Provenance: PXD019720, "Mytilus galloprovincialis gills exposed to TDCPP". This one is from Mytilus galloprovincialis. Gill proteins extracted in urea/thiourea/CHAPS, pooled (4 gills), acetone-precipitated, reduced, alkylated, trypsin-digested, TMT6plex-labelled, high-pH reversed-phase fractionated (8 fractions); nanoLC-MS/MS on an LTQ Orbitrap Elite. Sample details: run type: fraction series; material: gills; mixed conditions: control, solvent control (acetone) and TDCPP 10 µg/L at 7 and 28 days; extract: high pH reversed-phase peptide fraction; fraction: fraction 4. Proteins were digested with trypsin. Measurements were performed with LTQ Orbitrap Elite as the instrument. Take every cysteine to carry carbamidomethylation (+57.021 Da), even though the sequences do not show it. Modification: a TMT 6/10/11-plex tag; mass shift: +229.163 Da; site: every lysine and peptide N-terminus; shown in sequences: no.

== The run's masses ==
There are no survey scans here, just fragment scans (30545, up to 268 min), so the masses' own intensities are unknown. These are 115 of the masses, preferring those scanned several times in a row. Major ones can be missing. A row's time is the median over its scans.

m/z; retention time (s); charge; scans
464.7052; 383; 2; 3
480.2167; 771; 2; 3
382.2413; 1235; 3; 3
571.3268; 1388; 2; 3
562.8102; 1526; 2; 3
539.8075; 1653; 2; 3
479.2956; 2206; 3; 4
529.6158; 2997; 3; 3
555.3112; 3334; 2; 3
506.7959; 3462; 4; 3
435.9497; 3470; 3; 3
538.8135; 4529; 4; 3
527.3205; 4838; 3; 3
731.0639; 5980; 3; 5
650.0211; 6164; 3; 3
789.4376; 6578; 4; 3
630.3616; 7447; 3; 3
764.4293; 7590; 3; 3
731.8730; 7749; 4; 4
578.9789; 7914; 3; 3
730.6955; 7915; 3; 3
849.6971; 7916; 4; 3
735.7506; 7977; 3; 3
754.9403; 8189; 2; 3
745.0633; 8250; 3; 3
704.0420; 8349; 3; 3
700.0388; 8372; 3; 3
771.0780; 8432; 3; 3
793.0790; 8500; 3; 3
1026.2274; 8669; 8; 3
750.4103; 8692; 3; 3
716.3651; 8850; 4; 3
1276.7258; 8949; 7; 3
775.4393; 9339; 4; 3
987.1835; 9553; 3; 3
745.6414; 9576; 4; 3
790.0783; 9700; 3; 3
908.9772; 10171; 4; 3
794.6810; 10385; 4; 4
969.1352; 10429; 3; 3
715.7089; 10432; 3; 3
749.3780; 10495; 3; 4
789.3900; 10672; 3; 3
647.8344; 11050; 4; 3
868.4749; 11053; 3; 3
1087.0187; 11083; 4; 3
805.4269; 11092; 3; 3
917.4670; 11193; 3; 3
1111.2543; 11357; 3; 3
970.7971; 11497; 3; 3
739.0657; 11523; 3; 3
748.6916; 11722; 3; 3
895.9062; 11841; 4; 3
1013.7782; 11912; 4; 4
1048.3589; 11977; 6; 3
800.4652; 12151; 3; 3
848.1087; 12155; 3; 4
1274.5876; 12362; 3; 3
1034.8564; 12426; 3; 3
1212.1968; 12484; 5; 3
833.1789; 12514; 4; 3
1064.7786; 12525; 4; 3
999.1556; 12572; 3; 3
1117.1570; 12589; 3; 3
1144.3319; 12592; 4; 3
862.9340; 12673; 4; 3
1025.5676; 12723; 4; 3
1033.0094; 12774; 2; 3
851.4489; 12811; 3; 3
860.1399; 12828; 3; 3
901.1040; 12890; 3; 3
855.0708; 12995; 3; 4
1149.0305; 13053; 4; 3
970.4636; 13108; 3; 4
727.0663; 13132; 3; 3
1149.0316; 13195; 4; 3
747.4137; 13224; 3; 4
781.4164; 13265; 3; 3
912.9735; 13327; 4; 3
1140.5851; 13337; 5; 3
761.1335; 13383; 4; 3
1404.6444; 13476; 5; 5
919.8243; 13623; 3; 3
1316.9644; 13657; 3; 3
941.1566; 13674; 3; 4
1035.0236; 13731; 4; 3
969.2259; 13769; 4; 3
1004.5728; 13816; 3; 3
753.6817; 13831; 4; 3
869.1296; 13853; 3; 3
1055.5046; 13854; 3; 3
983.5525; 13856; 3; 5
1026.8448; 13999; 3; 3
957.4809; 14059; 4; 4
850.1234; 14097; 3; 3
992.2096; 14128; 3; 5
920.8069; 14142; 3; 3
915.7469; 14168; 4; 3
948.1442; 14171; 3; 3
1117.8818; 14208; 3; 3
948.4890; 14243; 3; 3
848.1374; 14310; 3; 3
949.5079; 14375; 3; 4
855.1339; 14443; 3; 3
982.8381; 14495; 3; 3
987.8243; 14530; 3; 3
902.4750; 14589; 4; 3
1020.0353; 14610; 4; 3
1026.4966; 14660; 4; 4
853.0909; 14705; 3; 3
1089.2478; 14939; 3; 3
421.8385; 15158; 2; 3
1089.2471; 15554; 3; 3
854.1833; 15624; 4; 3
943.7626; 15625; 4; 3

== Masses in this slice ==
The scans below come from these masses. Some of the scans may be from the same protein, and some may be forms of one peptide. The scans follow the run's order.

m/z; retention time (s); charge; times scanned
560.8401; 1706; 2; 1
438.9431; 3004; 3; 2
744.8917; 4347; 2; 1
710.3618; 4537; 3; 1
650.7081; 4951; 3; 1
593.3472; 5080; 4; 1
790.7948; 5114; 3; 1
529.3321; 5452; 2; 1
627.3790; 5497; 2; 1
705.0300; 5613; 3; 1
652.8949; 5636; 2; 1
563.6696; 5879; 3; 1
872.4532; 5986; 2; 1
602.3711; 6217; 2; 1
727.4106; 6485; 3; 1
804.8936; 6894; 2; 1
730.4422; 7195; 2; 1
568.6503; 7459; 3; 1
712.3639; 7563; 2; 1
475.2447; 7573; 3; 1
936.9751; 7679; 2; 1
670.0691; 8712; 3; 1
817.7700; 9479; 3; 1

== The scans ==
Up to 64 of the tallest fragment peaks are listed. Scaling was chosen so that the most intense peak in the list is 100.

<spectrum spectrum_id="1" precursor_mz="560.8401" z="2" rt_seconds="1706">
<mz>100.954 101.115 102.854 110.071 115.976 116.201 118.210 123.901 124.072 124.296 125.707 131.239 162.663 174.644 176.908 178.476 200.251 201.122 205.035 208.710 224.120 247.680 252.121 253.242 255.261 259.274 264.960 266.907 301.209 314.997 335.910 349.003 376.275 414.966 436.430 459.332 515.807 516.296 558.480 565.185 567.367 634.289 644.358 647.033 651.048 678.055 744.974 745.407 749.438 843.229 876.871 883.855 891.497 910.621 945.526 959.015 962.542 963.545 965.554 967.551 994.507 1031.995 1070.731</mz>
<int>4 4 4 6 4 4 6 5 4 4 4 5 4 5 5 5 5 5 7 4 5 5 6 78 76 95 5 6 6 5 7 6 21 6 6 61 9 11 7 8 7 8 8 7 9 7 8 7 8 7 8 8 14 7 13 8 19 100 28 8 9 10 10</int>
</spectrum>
ID: AAGSQTK [possible]
From: B box-type domain-containing protein (MGAL_10B073836, A0A8B6FPY9), if the peptide is right
Peaks accounted for:
y1 376.28
y5 749.44
b1 301.21
b4 516.30
b5 644.36
b6 745.41

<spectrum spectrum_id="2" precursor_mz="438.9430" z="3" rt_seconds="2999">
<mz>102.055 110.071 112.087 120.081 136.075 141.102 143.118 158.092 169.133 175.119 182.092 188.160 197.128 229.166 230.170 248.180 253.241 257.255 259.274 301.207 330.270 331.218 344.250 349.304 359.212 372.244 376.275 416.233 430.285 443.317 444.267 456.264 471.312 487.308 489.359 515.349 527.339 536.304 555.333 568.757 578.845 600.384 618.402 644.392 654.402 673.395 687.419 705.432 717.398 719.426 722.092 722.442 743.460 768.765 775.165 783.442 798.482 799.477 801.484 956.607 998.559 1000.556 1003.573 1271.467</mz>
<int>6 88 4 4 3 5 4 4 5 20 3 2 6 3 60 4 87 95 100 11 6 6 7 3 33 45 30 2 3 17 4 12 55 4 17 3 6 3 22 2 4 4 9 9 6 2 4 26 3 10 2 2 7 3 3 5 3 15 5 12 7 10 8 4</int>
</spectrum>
ID: EPVVEKR [probable]
From: DUF4590 domain-containing protein (MGAL_10B080377, A0A8B6GM98)
Peaks accounted for:
y1 175.12
y5^2+ 430.29
y6 956.61
b1 359.21
b2 456.26
b3 555.33
b4 654.40
b5 783.44
y1-17 158.09
y2-17 515.35
y3-17 644.39
y4-17 743.46
a3 527.34
imm(E) 102.06
imm(R-17) 112.09
whole tag 230.17

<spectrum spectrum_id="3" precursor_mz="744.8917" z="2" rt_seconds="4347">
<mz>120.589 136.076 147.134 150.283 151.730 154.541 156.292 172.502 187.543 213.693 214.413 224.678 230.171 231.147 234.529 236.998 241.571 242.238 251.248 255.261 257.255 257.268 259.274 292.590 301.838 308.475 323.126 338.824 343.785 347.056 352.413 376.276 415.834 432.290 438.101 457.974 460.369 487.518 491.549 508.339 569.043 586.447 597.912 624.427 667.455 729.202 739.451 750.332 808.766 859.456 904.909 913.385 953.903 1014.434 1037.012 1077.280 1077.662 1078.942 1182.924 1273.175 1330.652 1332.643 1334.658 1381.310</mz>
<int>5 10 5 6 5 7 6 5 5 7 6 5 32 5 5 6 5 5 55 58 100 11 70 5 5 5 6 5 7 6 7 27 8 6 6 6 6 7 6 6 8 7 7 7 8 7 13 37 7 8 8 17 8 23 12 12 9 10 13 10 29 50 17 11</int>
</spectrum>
ID: GTCSDYTVK [probable]
From: galactosylgalactosylxylosylprotein 3-beta-glucuronosyltransferase (MGAL_10B077013, A0A8B6EC82)
Peaks accounted for:
y1 376.28
y4 739.45
b5 750.33
b6 913.39
b7 1014.43
imm(Y) 136.08
whole tag 230.17

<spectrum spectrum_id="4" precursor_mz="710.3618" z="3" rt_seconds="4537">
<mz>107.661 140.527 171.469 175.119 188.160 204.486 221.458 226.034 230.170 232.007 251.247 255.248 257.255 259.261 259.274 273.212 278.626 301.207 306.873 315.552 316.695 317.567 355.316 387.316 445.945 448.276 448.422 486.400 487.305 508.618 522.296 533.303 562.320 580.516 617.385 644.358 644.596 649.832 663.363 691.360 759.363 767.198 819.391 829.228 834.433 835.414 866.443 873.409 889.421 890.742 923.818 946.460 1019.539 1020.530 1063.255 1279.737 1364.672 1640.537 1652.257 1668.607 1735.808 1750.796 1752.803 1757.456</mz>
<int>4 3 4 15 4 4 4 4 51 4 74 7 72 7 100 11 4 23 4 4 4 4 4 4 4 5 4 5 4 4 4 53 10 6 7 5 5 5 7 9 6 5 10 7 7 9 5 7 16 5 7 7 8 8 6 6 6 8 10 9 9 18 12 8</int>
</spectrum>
ID: AFNEM(ox)DKNGDGTLSR [confident]
From: Sulfhydryl light chain (MGAL_10B003648, A0A8B6FBT9)
Peaks accounted for:
y1 175.12
y5 533.30
y8 819.39
b1 301.21
b2 448.28
b3 562.32
b4 691.36
b6-64 889.42
a1 273.21
a4 663.36
whole tag 230.17

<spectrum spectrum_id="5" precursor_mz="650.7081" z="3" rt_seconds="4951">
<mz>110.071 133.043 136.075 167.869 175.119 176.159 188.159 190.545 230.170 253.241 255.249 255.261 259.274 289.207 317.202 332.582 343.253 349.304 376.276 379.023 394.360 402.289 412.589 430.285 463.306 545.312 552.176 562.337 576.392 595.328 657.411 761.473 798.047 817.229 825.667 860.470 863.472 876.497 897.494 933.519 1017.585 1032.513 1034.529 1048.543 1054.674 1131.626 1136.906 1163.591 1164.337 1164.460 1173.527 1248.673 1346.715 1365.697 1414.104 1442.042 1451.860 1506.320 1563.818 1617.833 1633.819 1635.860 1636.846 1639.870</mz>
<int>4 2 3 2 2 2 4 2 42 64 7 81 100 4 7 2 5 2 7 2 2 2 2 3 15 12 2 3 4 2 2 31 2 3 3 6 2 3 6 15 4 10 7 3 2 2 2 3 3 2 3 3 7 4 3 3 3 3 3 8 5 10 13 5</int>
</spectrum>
ID: SIDKDGDGQISK [confident]
From: Sulfhydryl light chain (MGAL_10B003648, A0A8B6FBT9)
Peaks accounted for:
y1 376.28
y2 463.31
y3 576.39
y5 761.47
y6 876.50
y7 933.52
y8 1048.54
b1 317.20
b2 430.29
b3 545.31
b7^2+ 595.33
a1 289.21
a2 402.29
whole tag 230.17

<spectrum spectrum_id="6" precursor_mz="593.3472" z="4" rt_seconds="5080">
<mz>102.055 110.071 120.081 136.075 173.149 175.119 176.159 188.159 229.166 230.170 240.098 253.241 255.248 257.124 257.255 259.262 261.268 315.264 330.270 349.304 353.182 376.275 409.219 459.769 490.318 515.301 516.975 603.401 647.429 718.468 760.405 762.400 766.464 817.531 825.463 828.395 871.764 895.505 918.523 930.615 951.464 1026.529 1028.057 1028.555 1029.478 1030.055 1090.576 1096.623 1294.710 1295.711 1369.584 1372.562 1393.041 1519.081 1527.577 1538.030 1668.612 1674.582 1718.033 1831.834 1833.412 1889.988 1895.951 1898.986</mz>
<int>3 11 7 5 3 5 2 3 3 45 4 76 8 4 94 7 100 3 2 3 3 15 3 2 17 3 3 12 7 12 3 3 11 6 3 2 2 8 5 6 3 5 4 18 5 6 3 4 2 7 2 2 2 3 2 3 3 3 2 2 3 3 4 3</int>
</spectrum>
ID: SKEDAEKEYINK [probable]
From: Diazepam-binding inhibitor (GABA receptor modulator, acyl-CoA-binding protein) (MGAL_10B017802, A0A8B6GG94)
Peaks accounted for:
y1 376.28
y2 490.32
y3 603.40
y4 766.46
y5 895.51
b4 918.52
b4^2+ 459.77
imm(E) 102.06
imm(Y) 136.08
whole tag 230.17

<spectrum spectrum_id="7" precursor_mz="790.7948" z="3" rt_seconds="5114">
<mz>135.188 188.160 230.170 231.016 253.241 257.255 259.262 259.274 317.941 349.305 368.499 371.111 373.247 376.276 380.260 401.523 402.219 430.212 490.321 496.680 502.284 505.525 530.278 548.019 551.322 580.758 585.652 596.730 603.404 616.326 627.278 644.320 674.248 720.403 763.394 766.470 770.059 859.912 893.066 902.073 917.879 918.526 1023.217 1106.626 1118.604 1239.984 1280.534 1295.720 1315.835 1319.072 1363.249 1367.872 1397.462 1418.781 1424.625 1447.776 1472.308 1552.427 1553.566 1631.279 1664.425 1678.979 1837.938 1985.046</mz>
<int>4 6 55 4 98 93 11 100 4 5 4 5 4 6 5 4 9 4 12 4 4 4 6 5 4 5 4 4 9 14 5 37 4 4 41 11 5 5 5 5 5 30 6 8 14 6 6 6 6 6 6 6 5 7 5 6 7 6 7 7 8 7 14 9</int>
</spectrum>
The same neutral mass as scan 6, in a different charge state. Shared peaks include scan 6's b4, y1, y2, y3 and y4.
ID: SKEDAEKEYINK [probable]
From: Diazepam-binding inhibitor (GABA receptor modulator, acyl-CoA-binding protein) (MGAL_10B017802, A0A8B6GG94)
Peaks accounted for:
y1 376.28
y2 490.32
y3 603.40
y4 766.47
b4 918.53
b6 1118.60
whole tag 230.17

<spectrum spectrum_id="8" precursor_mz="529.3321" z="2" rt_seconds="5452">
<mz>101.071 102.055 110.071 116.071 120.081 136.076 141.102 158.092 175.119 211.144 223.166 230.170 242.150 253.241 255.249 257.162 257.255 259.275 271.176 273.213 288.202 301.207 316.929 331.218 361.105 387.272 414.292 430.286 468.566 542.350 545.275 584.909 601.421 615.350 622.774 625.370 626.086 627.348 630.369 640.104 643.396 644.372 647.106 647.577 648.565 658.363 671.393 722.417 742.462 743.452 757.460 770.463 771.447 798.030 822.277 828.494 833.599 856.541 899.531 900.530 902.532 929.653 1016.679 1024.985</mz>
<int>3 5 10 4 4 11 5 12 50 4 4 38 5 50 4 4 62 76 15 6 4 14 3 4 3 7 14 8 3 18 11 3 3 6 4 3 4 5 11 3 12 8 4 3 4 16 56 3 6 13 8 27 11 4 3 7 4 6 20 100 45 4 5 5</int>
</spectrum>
ID: ALQEVIR [probable]
From: Coiled-coil domain-containing protein 61 (MGAL_10B001335, A0A8B6E356)
Peaks accounted for:
y1 175.12
y2 288.20
y3 387.27
y5 644.37
y6 757.46
b1 301.21
b2 414.29
b3 542.35
b4 671.39
b5 770.46
y1-17 158.09
y2-17 271.18
y5-17 627.35
a1 273.21
a4 643.40
a5 742.46
imm(Q) 101.07
imm(E) 102.06
whole tag 230.17

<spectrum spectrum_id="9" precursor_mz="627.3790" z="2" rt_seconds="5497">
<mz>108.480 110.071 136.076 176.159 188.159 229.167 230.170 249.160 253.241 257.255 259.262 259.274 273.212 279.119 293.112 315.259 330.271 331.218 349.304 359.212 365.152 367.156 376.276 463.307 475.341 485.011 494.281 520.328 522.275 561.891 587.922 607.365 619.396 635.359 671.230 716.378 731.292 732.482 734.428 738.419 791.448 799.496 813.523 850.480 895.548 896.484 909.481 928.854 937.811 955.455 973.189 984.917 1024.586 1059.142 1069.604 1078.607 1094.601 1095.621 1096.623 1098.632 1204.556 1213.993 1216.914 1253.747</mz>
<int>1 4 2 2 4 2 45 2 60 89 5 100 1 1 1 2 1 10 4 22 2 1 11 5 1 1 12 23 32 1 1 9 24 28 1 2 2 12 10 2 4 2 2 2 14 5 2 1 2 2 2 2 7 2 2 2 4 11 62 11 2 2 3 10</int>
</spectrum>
ID: EYIVGSK [confident]
From: Opine dehydrogenase domain-containing protein (MGAL_10B022200, A0A8B6EE00)
Peaks accounted for:
y1 376.28
y2 463.31
y3 520.33
y4 619.40
y5 732.48
y6 895.55
b1 359.21
b2 522.28
b3 635.36
b4 734.43
b5 791.45
a1 331.22
a2 494.28
a3 607.37
parent 1253.75
imm(Y) 136.08
whole tag 230.17

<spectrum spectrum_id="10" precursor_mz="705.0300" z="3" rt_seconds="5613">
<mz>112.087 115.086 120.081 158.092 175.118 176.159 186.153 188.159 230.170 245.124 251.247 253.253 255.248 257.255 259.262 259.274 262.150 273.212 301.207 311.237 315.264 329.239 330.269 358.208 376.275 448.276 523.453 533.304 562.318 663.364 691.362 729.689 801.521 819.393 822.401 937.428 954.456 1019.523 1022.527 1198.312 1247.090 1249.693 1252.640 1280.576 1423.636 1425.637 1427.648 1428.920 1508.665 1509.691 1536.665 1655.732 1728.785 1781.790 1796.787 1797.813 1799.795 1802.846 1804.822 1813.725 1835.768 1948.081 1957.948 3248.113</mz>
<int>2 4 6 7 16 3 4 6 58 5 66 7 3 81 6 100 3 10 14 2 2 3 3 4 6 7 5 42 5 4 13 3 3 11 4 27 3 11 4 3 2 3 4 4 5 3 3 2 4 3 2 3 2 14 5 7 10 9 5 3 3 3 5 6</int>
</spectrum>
Relative to scan 4, this peptide measures about 16.00 Da lighter. Recurring here: that scan's b1, b2, b3, b4, y1, y5 and y8.
ID: AFNEMDKNGDGTLSR [confident]
From: Sulfhydryl light chain (MGAL_10B003648, A0A8B6FBT9)
Peaks accounted for:
y1 175.12
y2 262.15
y5 533.30
y8 819.39
b1 301.21
b2 448.28
b3 562.32
b4 691.36
b5 822.40
b6 937.43
y1-17 158.09
y2-17 245.12
y3-17 358.21
a1 273.21
a4 663.36
imm(R-17) 112.09
imm(F) 120.08
whole tag 230.17

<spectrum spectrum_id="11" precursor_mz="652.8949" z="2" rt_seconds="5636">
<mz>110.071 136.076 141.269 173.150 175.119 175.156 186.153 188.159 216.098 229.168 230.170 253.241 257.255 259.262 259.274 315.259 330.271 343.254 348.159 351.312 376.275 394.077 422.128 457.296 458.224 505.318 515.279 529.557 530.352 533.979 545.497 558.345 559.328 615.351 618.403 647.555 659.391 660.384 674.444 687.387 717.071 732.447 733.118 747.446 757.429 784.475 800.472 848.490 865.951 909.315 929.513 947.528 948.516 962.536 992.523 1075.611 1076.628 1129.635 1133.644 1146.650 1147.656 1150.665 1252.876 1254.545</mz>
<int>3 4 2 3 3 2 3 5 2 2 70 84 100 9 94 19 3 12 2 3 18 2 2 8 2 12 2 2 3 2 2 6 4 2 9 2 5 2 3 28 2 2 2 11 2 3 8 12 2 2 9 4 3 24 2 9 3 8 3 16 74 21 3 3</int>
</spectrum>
ID: INTELEK [possible] / LNTEIEK [possible]
These differ only by I and L, which have the same mass.
From: Glucocorticoid-induced transcript 1 protein (MGAL_10B048190, A0A8B6E5Y6)
Fragments explained for the leading candidate:
y1 376.28
y2 505.32
y3 618.40
y4 747.45
y5 848.49
y6 962.54
b1 343.25
b2 457.30
b3 558.35
b4 687.39
b5 800.47
b6 929.51
a1 315.26
a3 530.35
a4 659.39
int. NTEL 458.22
whole tag 230.17

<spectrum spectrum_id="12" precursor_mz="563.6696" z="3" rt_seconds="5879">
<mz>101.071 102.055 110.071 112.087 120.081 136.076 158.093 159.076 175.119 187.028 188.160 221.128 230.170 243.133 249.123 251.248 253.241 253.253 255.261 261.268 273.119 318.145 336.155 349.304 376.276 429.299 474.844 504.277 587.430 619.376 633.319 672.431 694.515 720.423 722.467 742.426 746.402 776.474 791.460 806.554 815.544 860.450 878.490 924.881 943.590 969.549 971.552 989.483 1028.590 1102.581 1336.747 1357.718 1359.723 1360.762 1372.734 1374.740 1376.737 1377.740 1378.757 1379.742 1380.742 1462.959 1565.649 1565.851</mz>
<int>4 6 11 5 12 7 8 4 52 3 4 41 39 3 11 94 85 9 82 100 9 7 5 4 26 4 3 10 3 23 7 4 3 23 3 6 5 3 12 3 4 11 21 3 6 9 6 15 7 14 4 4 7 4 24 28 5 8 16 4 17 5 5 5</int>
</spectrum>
ID: KIENLETLDR [probable]
From: Guanylate kinase-like domain-containing protein (MGAL_10B047624, A0A8B6F3U8)
Peaks accounted for:
y1 175.12
y4 504.28
y5 633.32
y6 746.40
y7 860.45
y8 989.48
y9 1102.58
b1 587.43
b4 943.59
y1-17 158.09
y2-17 273.12
imm(E) 102.06
imm(R-17) 112.09
whole tag 230.17

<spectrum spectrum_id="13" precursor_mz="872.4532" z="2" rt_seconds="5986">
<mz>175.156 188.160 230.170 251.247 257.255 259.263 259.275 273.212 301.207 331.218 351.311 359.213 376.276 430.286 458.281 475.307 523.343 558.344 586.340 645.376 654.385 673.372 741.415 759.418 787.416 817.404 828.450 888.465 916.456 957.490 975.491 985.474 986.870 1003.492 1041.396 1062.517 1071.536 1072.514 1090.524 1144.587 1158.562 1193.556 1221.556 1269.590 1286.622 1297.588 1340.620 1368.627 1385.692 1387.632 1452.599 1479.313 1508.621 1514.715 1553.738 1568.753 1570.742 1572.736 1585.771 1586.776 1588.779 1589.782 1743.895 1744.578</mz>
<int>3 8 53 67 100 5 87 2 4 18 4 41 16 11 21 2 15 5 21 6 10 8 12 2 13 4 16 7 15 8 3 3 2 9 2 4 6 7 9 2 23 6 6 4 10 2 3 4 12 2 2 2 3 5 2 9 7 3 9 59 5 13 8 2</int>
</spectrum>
ID: EVQSNESSMFK [confident]
From: Actin-modulator (MGAL_10B092197A, A0A8B6E885)
Peaks accounted for:
y1 376.28
y2 523.34
y3 654.39
y4 741.42
y5 828.45
y6 957.49
y7 1071.54
y8 1158.56
y9 1286.62
y10 1385.69
b1 359.21
b2 458.28
b3 586.34
b4 673.37
b5 787.42
b6 916.46
b7 1003.49
b8 1090.52
b9 1221.56
b10 1368.63
y9-17 1269.59
b7-18 985.47
b8-18 1072.51
a1 331.22
a2 430.29
a3 558.34
a4 645.38
a5 759.42
a6 888.47
a7 975.49
parent 1743.90
whole tag 230.17

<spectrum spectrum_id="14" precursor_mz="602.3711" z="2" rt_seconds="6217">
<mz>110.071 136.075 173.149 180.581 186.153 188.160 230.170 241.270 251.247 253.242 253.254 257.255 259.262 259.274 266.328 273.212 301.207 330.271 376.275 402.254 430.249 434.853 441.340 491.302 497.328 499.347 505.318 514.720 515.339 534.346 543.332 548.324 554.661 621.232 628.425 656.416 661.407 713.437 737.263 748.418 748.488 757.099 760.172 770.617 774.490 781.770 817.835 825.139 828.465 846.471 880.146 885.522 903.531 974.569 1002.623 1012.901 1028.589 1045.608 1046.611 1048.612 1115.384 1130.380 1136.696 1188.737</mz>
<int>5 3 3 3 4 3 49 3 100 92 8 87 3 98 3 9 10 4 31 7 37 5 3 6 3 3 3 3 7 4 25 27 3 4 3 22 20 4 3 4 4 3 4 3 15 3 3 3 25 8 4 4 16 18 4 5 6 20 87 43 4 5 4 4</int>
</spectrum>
ID: AELLGDK [probable]
From: Malate dehydrogenase, cytoplasmic (MGAL_10B021662, A0A8B6C578)
Peaks accounted for:
y1 376.28
y2 491.30
y3 548.32
y4 661.41
y5 774.49
y6 903.53
b1 301.21
b2 430.25
b3 543.33
b4 656.42
b5 713.44
b6 828.47
y6-18 885.52
a1 273.21
a2 402.25
a3 515.34
a4 628.43
whole tag 230.17

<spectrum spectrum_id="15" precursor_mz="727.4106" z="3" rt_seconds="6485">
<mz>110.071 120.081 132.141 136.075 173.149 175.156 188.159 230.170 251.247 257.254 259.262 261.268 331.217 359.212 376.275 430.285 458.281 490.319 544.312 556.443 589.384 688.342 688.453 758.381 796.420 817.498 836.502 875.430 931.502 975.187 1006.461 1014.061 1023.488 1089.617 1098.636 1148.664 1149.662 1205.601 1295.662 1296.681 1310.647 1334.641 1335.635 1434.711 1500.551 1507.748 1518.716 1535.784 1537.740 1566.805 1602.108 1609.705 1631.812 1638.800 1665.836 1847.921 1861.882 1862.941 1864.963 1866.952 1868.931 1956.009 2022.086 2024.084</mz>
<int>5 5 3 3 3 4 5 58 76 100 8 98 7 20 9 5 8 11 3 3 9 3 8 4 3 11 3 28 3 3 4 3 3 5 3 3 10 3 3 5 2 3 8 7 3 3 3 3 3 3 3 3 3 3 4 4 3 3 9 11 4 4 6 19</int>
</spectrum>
ID: EVSTNDMKEVVNK [confident]
From: Small ribosomal subunit protein eS1 (MGAL_10B057105, A0A8B6CX88)
Peaks accounted for:
y1 376.28
y2 490.32
y3 589.38
y4 688.45
y5 817.50
b1 359.21
b2 458.28
b6 875.43
b7 1006.46
b10^2+ 796.42
a1 331.22
a2 430.29
whole tag 230.17

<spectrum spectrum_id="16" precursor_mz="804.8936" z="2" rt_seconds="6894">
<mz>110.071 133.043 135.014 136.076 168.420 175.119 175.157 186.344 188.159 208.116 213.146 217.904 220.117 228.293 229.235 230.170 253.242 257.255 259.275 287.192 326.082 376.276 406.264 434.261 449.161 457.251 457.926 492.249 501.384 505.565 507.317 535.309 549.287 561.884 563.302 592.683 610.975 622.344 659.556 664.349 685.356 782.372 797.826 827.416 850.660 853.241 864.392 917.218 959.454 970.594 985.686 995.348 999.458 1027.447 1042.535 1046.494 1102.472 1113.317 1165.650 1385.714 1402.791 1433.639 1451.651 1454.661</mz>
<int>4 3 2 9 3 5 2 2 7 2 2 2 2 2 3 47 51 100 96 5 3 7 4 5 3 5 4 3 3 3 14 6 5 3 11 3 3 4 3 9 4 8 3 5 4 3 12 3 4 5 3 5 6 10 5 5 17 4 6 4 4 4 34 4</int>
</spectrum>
ID: GFETYCDMK [confident]
From: Fibrinogen C-terminal domain-containing protein (MGAL_10B038501, A0A8B6G6L1)
Peaks accounted for:
y1 376.28
y2 507.32
y3 622.34
y4 782.37
y6 1046.49
b1 287.19
b2 434.26
b3 563.30
b4 664.35
b5 827.42
b7 1102.47
a2 406.26
a3 535.31
imm(C(cam)) 133.04
imm(Y) 136.08
whole tag 230.17

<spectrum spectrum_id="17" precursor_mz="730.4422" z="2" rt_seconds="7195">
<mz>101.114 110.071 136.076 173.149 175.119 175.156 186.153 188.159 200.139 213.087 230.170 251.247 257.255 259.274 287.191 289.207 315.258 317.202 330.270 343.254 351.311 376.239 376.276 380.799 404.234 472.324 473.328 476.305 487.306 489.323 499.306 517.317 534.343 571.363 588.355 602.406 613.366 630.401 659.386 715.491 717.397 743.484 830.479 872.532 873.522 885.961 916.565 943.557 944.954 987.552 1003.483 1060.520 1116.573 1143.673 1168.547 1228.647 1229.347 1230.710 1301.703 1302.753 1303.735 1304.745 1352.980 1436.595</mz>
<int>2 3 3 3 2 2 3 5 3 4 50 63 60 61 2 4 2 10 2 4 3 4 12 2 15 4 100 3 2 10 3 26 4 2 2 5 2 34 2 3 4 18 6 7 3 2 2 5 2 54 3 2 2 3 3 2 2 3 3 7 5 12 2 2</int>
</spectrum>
ID: SSLLIEDPK [confident]
From: aldehyde dehydrogenase (NAD(+)) (MGAL_10B063889, A0A8B6H615)
Peaks accounted for:
y1 376.28
y2 473.33
y3 588.36
y4 717.40
y5 830.48
y6 943.56
y8 1143.67
b1 317.20
b2 404.23
b3 517.32
b4 630.40
b5 743.48
b6 872.53
b7 987.55
b3-18 499.31
a1 289.21
a2 376.24
a3 489.32
a4 602.41
a5 715.49
int. DP 213.09
whole tag 230.17

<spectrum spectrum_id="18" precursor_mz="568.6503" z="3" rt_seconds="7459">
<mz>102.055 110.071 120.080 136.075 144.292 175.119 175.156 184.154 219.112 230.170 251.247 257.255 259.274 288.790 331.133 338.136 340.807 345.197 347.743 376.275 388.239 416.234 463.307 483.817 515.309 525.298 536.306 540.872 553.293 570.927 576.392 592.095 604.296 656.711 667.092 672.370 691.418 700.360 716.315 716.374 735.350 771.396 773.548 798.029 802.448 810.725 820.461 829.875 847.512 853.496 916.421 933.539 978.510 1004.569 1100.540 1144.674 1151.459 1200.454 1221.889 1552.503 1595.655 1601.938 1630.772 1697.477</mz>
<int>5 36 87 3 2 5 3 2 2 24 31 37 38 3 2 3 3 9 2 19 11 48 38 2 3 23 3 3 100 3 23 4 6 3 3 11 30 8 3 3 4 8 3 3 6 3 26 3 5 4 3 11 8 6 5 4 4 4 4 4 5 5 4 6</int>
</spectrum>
ID: DAHFALEDLSK [confident]
From: Uroporphyrinogen decarboxylase (MGAL_10B079803, A0A8B6GKB3)
Peaks accounted for:
y1 376.28
y2 463.31
y3 576.39
y4 691.42
y5 820.46
y6 933.54
b1 345.20
b2 416.23
b3 553.29
b4 700.36
b5 771.40
y5-18 802.45
a2 388.24
a3 525.30
a4 672.37
int. FA 219.11
imm(E) 102.06
imm(H) 110.07
imm(F) 120.08
whole tag 230.17

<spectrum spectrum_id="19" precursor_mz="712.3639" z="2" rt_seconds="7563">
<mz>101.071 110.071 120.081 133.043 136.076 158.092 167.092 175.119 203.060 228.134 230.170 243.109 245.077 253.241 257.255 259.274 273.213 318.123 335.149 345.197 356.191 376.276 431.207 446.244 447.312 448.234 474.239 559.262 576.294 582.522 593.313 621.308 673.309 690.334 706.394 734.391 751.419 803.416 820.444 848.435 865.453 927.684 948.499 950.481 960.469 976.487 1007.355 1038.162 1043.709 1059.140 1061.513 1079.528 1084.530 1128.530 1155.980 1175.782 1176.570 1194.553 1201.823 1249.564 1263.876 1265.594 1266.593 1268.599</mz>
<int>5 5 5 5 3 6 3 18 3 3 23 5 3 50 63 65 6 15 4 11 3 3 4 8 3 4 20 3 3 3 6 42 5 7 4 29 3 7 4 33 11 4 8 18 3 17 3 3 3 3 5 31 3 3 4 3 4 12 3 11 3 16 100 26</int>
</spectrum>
ID: DEFLNQLCR [confident]
From: Sulfhydryl light chain (MGAL_10B003648, A0A8B6FBT9)
Peaks accounted for:
y1 175.12
y2 335.15
y3 448.23
y4 576.29
y5 690.33
y6 803.42
y7 950.48
y8 1079.53
b1 345.20
b2 474.24
b3 621.31
b4 734.39
b5 848.44
b6 976.49
y1-17 158.09
y2-17 318.12
y3-17 431.21
y4-17 559.26
y5-17 673.31
y8-18 1061.51
a2 446.24
a3 593.31
a4 706.39
a5 820.44
a6 948.50
int. LNQ 356.19
imm(Q) 101.07
imm(F) 120.08
imm(C(cam)) 133.04
whole tag 230.17

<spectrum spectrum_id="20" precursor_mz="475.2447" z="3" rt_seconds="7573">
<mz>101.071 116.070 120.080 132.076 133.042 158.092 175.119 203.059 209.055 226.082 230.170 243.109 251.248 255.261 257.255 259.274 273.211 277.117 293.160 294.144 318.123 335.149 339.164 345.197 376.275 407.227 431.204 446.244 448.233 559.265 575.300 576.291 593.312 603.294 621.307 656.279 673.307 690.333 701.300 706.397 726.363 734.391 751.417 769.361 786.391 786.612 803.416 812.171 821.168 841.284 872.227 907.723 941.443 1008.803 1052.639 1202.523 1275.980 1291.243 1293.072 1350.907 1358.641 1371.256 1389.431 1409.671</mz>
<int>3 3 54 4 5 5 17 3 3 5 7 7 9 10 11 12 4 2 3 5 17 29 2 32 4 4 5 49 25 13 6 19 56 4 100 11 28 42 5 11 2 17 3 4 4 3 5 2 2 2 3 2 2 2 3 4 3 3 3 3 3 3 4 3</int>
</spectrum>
The same neutral mass as scan 19, in a different charge state and at about the same time. Recurring here: scan 19's b3, b4, y1, y2, y3, y4, y5 and y6.
ID: DEFLNQLCR [confident]
From: Sulfhydryl light chain (MGAL_10B003648, A0A8B6FBT9)
Peaks accounted for:
y1 175.12
y2 335.15
y3 448.23
y4 576.29
y5 690.33
y6 803.42
b1 345.20
b3 621.31
b4 734.39
y1-17 158.09
y2-17 318.12
y3-17 431.20
y4-17 559.27
y5-17 673.31
y6-17 786.39
b3-18 603.29
a2 446.24
a3 593.31
a4 706.40
int. NQ 243.11
int. EF 277.12
imm(Q) 101.07
imm(F) 120.08
imm(C(cam)) 133.04
whole tag 230.17

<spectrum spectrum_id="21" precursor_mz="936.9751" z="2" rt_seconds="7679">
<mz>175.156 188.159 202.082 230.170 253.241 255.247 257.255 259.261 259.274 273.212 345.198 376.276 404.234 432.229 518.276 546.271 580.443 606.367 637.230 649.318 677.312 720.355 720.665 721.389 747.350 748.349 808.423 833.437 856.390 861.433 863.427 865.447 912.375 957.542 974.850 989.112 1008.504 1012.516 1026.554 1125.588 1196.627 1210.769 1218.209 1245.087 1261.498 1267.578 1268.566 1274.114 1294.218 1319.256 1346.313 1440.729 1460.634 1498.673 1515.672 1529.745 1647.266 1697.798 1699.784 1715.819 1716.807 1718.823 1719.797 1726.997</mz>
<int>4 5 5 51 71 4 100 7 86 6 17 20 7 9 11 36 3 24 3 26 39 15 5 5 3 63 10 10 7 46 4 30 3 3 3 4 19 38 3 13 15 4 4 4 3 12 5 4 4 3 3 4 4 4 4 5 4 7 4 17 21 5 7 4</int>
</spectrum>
ID: DSNMALFGSDTEK [confident]
From: Actin-modulator (MGAL_10B092197A, A0A8B6E885)
Peaks accounted for:
y1 376.28
y3 606.37
y4 721.39
y5 808.42
y6 865.45
y7 1012.52
y8 1125.59
y9 1196.63
b1 345.20
b2 432.23
b3 546.27
b4 677.31
b5 748.35
b6 861.43
b7 1008.50
b10 1267.58
a2 404.23
a3 518.28
a4 649.32
a5 720.36
a6 833.44
int. SN 202.08
whole tag 230.17

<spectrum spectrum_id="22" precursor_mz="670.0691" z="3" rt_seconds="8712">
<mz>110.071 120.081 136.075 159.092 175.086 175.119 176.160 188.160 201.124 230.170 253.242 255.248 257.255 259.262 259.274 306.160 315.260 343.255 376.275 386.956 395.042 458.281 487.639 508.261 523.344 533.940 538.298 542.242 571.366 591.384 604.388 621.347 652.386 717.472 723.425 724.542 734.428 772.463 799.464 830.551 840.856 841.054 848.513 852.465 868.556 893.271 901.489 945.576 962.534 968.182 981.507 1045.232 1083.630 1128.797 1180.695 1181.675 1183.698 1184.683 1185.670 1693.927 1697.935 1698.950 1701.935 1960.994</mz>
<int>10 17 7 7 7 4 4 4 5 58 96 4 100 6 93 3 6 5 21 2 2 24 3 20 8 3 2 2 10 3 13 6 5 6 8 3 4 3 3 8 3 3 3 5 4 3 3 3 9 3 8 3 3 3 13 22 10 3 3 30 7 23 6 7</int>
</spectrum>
ID: IDIVKEEAEFK [confident]
From: Malate dehydrogenase, cytoplasmic (MGAL_10B021662, A0A8B6C578)
Peaks accounted for:
y1 376.28
y2 523.34
y3 652.39
y4 723.43
y5 852.47
y6 981.51
b1 343.26
b2 458.28
b3 571.37
b9-18^2+ 734.43
a1 315.26
imm(F) 120.08
whole tag 230.17

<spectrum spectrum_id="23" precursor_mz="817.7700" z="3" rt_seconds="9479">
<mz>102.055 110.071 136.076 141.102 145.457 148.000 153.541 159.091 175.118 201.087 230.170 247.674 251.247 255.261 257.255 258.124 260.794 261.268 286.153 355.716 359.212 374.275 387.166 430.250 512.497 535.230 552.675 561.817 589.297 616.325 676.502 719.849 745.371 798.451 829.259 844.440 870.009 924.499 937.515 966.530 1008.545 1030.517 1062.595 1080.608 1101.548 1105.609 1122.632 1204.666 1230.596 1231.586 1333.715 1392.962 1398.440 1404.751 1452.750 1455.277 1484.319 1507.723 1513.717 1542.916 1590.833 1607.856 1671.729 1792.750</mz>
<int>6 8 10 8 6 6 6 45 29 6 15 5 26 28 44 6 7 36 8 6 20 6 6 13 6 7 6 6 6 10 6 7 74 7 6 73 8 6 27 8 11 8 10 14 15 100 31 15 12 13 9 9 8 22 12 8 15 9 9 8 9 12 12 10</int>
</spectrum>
ID: EAWEVWAEVPAPQRGEIVR [confident]
From: aldehyde dehydrogenase (NAD(+)) (MGAL_10B063889, A0A8B6H615)
Peaks accounted for:
y1 175.12
y10 1122.63
y10^2+ 561.82
y14 1607.86
b1 359.21
b2 430.25
b3 616.33
b4 745.37
b5 844.44
b6 1030.52
b7 1101.55
b8 1230.60
y8-17 937.52
y9-17 1008.55
y10-17 1105.61
y11-17 1204.67
y12-17 1333.72
y13-17 1404.75
y14-17 1590.83
int. AE 201.09
int. AW 258.12
int. VW 286.15
int. AWE 387.17
imm(E) 102.06
imm(W) 159.09
whole tag 230.17

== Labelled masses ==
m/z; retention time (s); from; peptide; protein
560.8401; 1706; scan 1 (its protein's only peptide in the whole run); AAGSQTK (uncertain); B box-type domain-containing protein (A0A8B6FPY9), if the peptide is right (rests on one peptide)
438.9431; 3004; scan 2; EPVVEKR; DUF4590 domain-containing protein (A0A8B6GM98)
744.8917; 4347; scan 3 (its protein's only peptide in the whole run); GTCSDYTVK; galactosylgalactosylxylosylprotein 3-beta-glucuronosyltransferase (A0A8B6EC82) (rests on one peptide)
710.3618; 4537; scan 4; AFNEM(ox)DKNGDGTLSR; Sulfhydryl light chain (A0A8B6FBT9)
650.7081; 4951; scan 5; SIDKDGDGQISK; Sulfhydryl light chain (A0A8B6FBT9)
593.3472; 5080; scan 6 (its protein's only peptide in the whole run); SKEDAEKEYINK; Diazepam-binding inhibitor (GABA receptor modulator, acyl-CoA-binding protein) (A0A8B6GG94) (rests on one peptide)
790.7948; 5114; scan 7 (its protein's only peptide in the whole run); SKEDAEKEYINK; Diazepam-binding inhibitor (GABA receptor modulator, acyl-CoA-binding protein) (A0A8B6GG94) (rests on one peptide)
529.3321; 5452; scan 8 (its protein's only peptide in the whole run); ALQEVIR; Coiled-coil domain-containing protein 61 (A0A8B6E356) (rests on one peptide)
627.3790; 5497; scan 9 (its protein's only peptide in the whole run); EYIVGSK; Opine dehydrogenase domain-containing protein (A0A8B6EE00) (rests on one peptide)
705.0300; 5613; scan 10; AFNEMDKNGDGTLSR; Sulfhydryl light chain (A0A8B6FBT9)
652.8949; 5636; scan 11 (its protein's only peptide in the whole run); INTELEK (I or L uncertain); Glucocorticoid-induced transcript 1 protein (A0A8B6E5Y6) (rests on one peptide)
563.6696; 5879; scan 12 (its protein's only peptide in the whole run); KIENLETLDR; Guanylate kinase-like domain-containing protein (A0A8B6F3U8) (rests on one peptide)
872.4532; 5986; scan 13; EVQSNESSMFK; Actin-modulator (A0A8B6E885)
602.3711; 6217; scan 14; AELLGDK; Malate dehydrogenase, cytoplasmic (A0A8B6C578)
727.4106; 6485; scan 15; EVSTNDMKEVVNK; Small ribosomal subunit protein eS1 (A0A8B6CX88)
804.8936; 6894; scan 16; GFETYCDMK; Fibrinogen C-terminal domain-containing protein (A0A8B6G6L1)
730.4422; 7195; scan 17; SSLLIEDPK; aldehyde dehydrogenase (NAD(+)) (A0A8B6H615)
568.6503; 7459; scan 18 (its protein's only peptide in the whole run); DAHFALEDLSK; Uroporphyrinogen decarboxylase (A0A8B6GKB3) (rests on one peptide)
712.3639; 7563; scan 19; DEFLNQLCR; Sulfhydryl light chain (A0A8B6FBT9)
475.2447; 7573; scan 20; DEFLNQLCR; Sulfhydryl light chain (A0A8B6FBT9)
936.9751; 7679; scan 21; DSNMALFGSDTEK; Actin-modulator (A0A8B6E885)
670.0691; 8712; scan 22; IDIVKEEAEFK; Malate dehydrogenase, cytoplasmic (A0A8B6C578)
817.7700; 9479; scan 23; EAWEVWAEVPAPQRGEIVR; aldehyde dehydrogenase (NAD(+)) (A0A8B6H615)

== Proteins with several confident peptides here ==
- Scans 4, 5, 10, 19 and 20: 3 peptides of Sulfhydryl light chain (MGAL_10B003648, A0A8B6FBT9). These scans cover residues 63-71, 82-96 and 119-130 of its 137 residues.
- Scans 13 and 21: 2 peptides of Actin-modulator (MGAL_10B092197A, A0A8B6E885). These scans cover residues 14-26 and 129-139 of its 368 residues.
- Scans 14 and 22: 2 peptides of Malate dehydrogenase, cytoplasmic (MGAL_10B021662, A0A8B6C578). These scans cover residues 18-24 and 116-126 of its 529 residues.
- Scans 17 and 23: 2 peptides of aldehyde dehydrogenase (NAD(+)) (MGAL_10B063889, A0A8B6H615). These scans cover residues 58-66 and 125-143 of its 392 residues.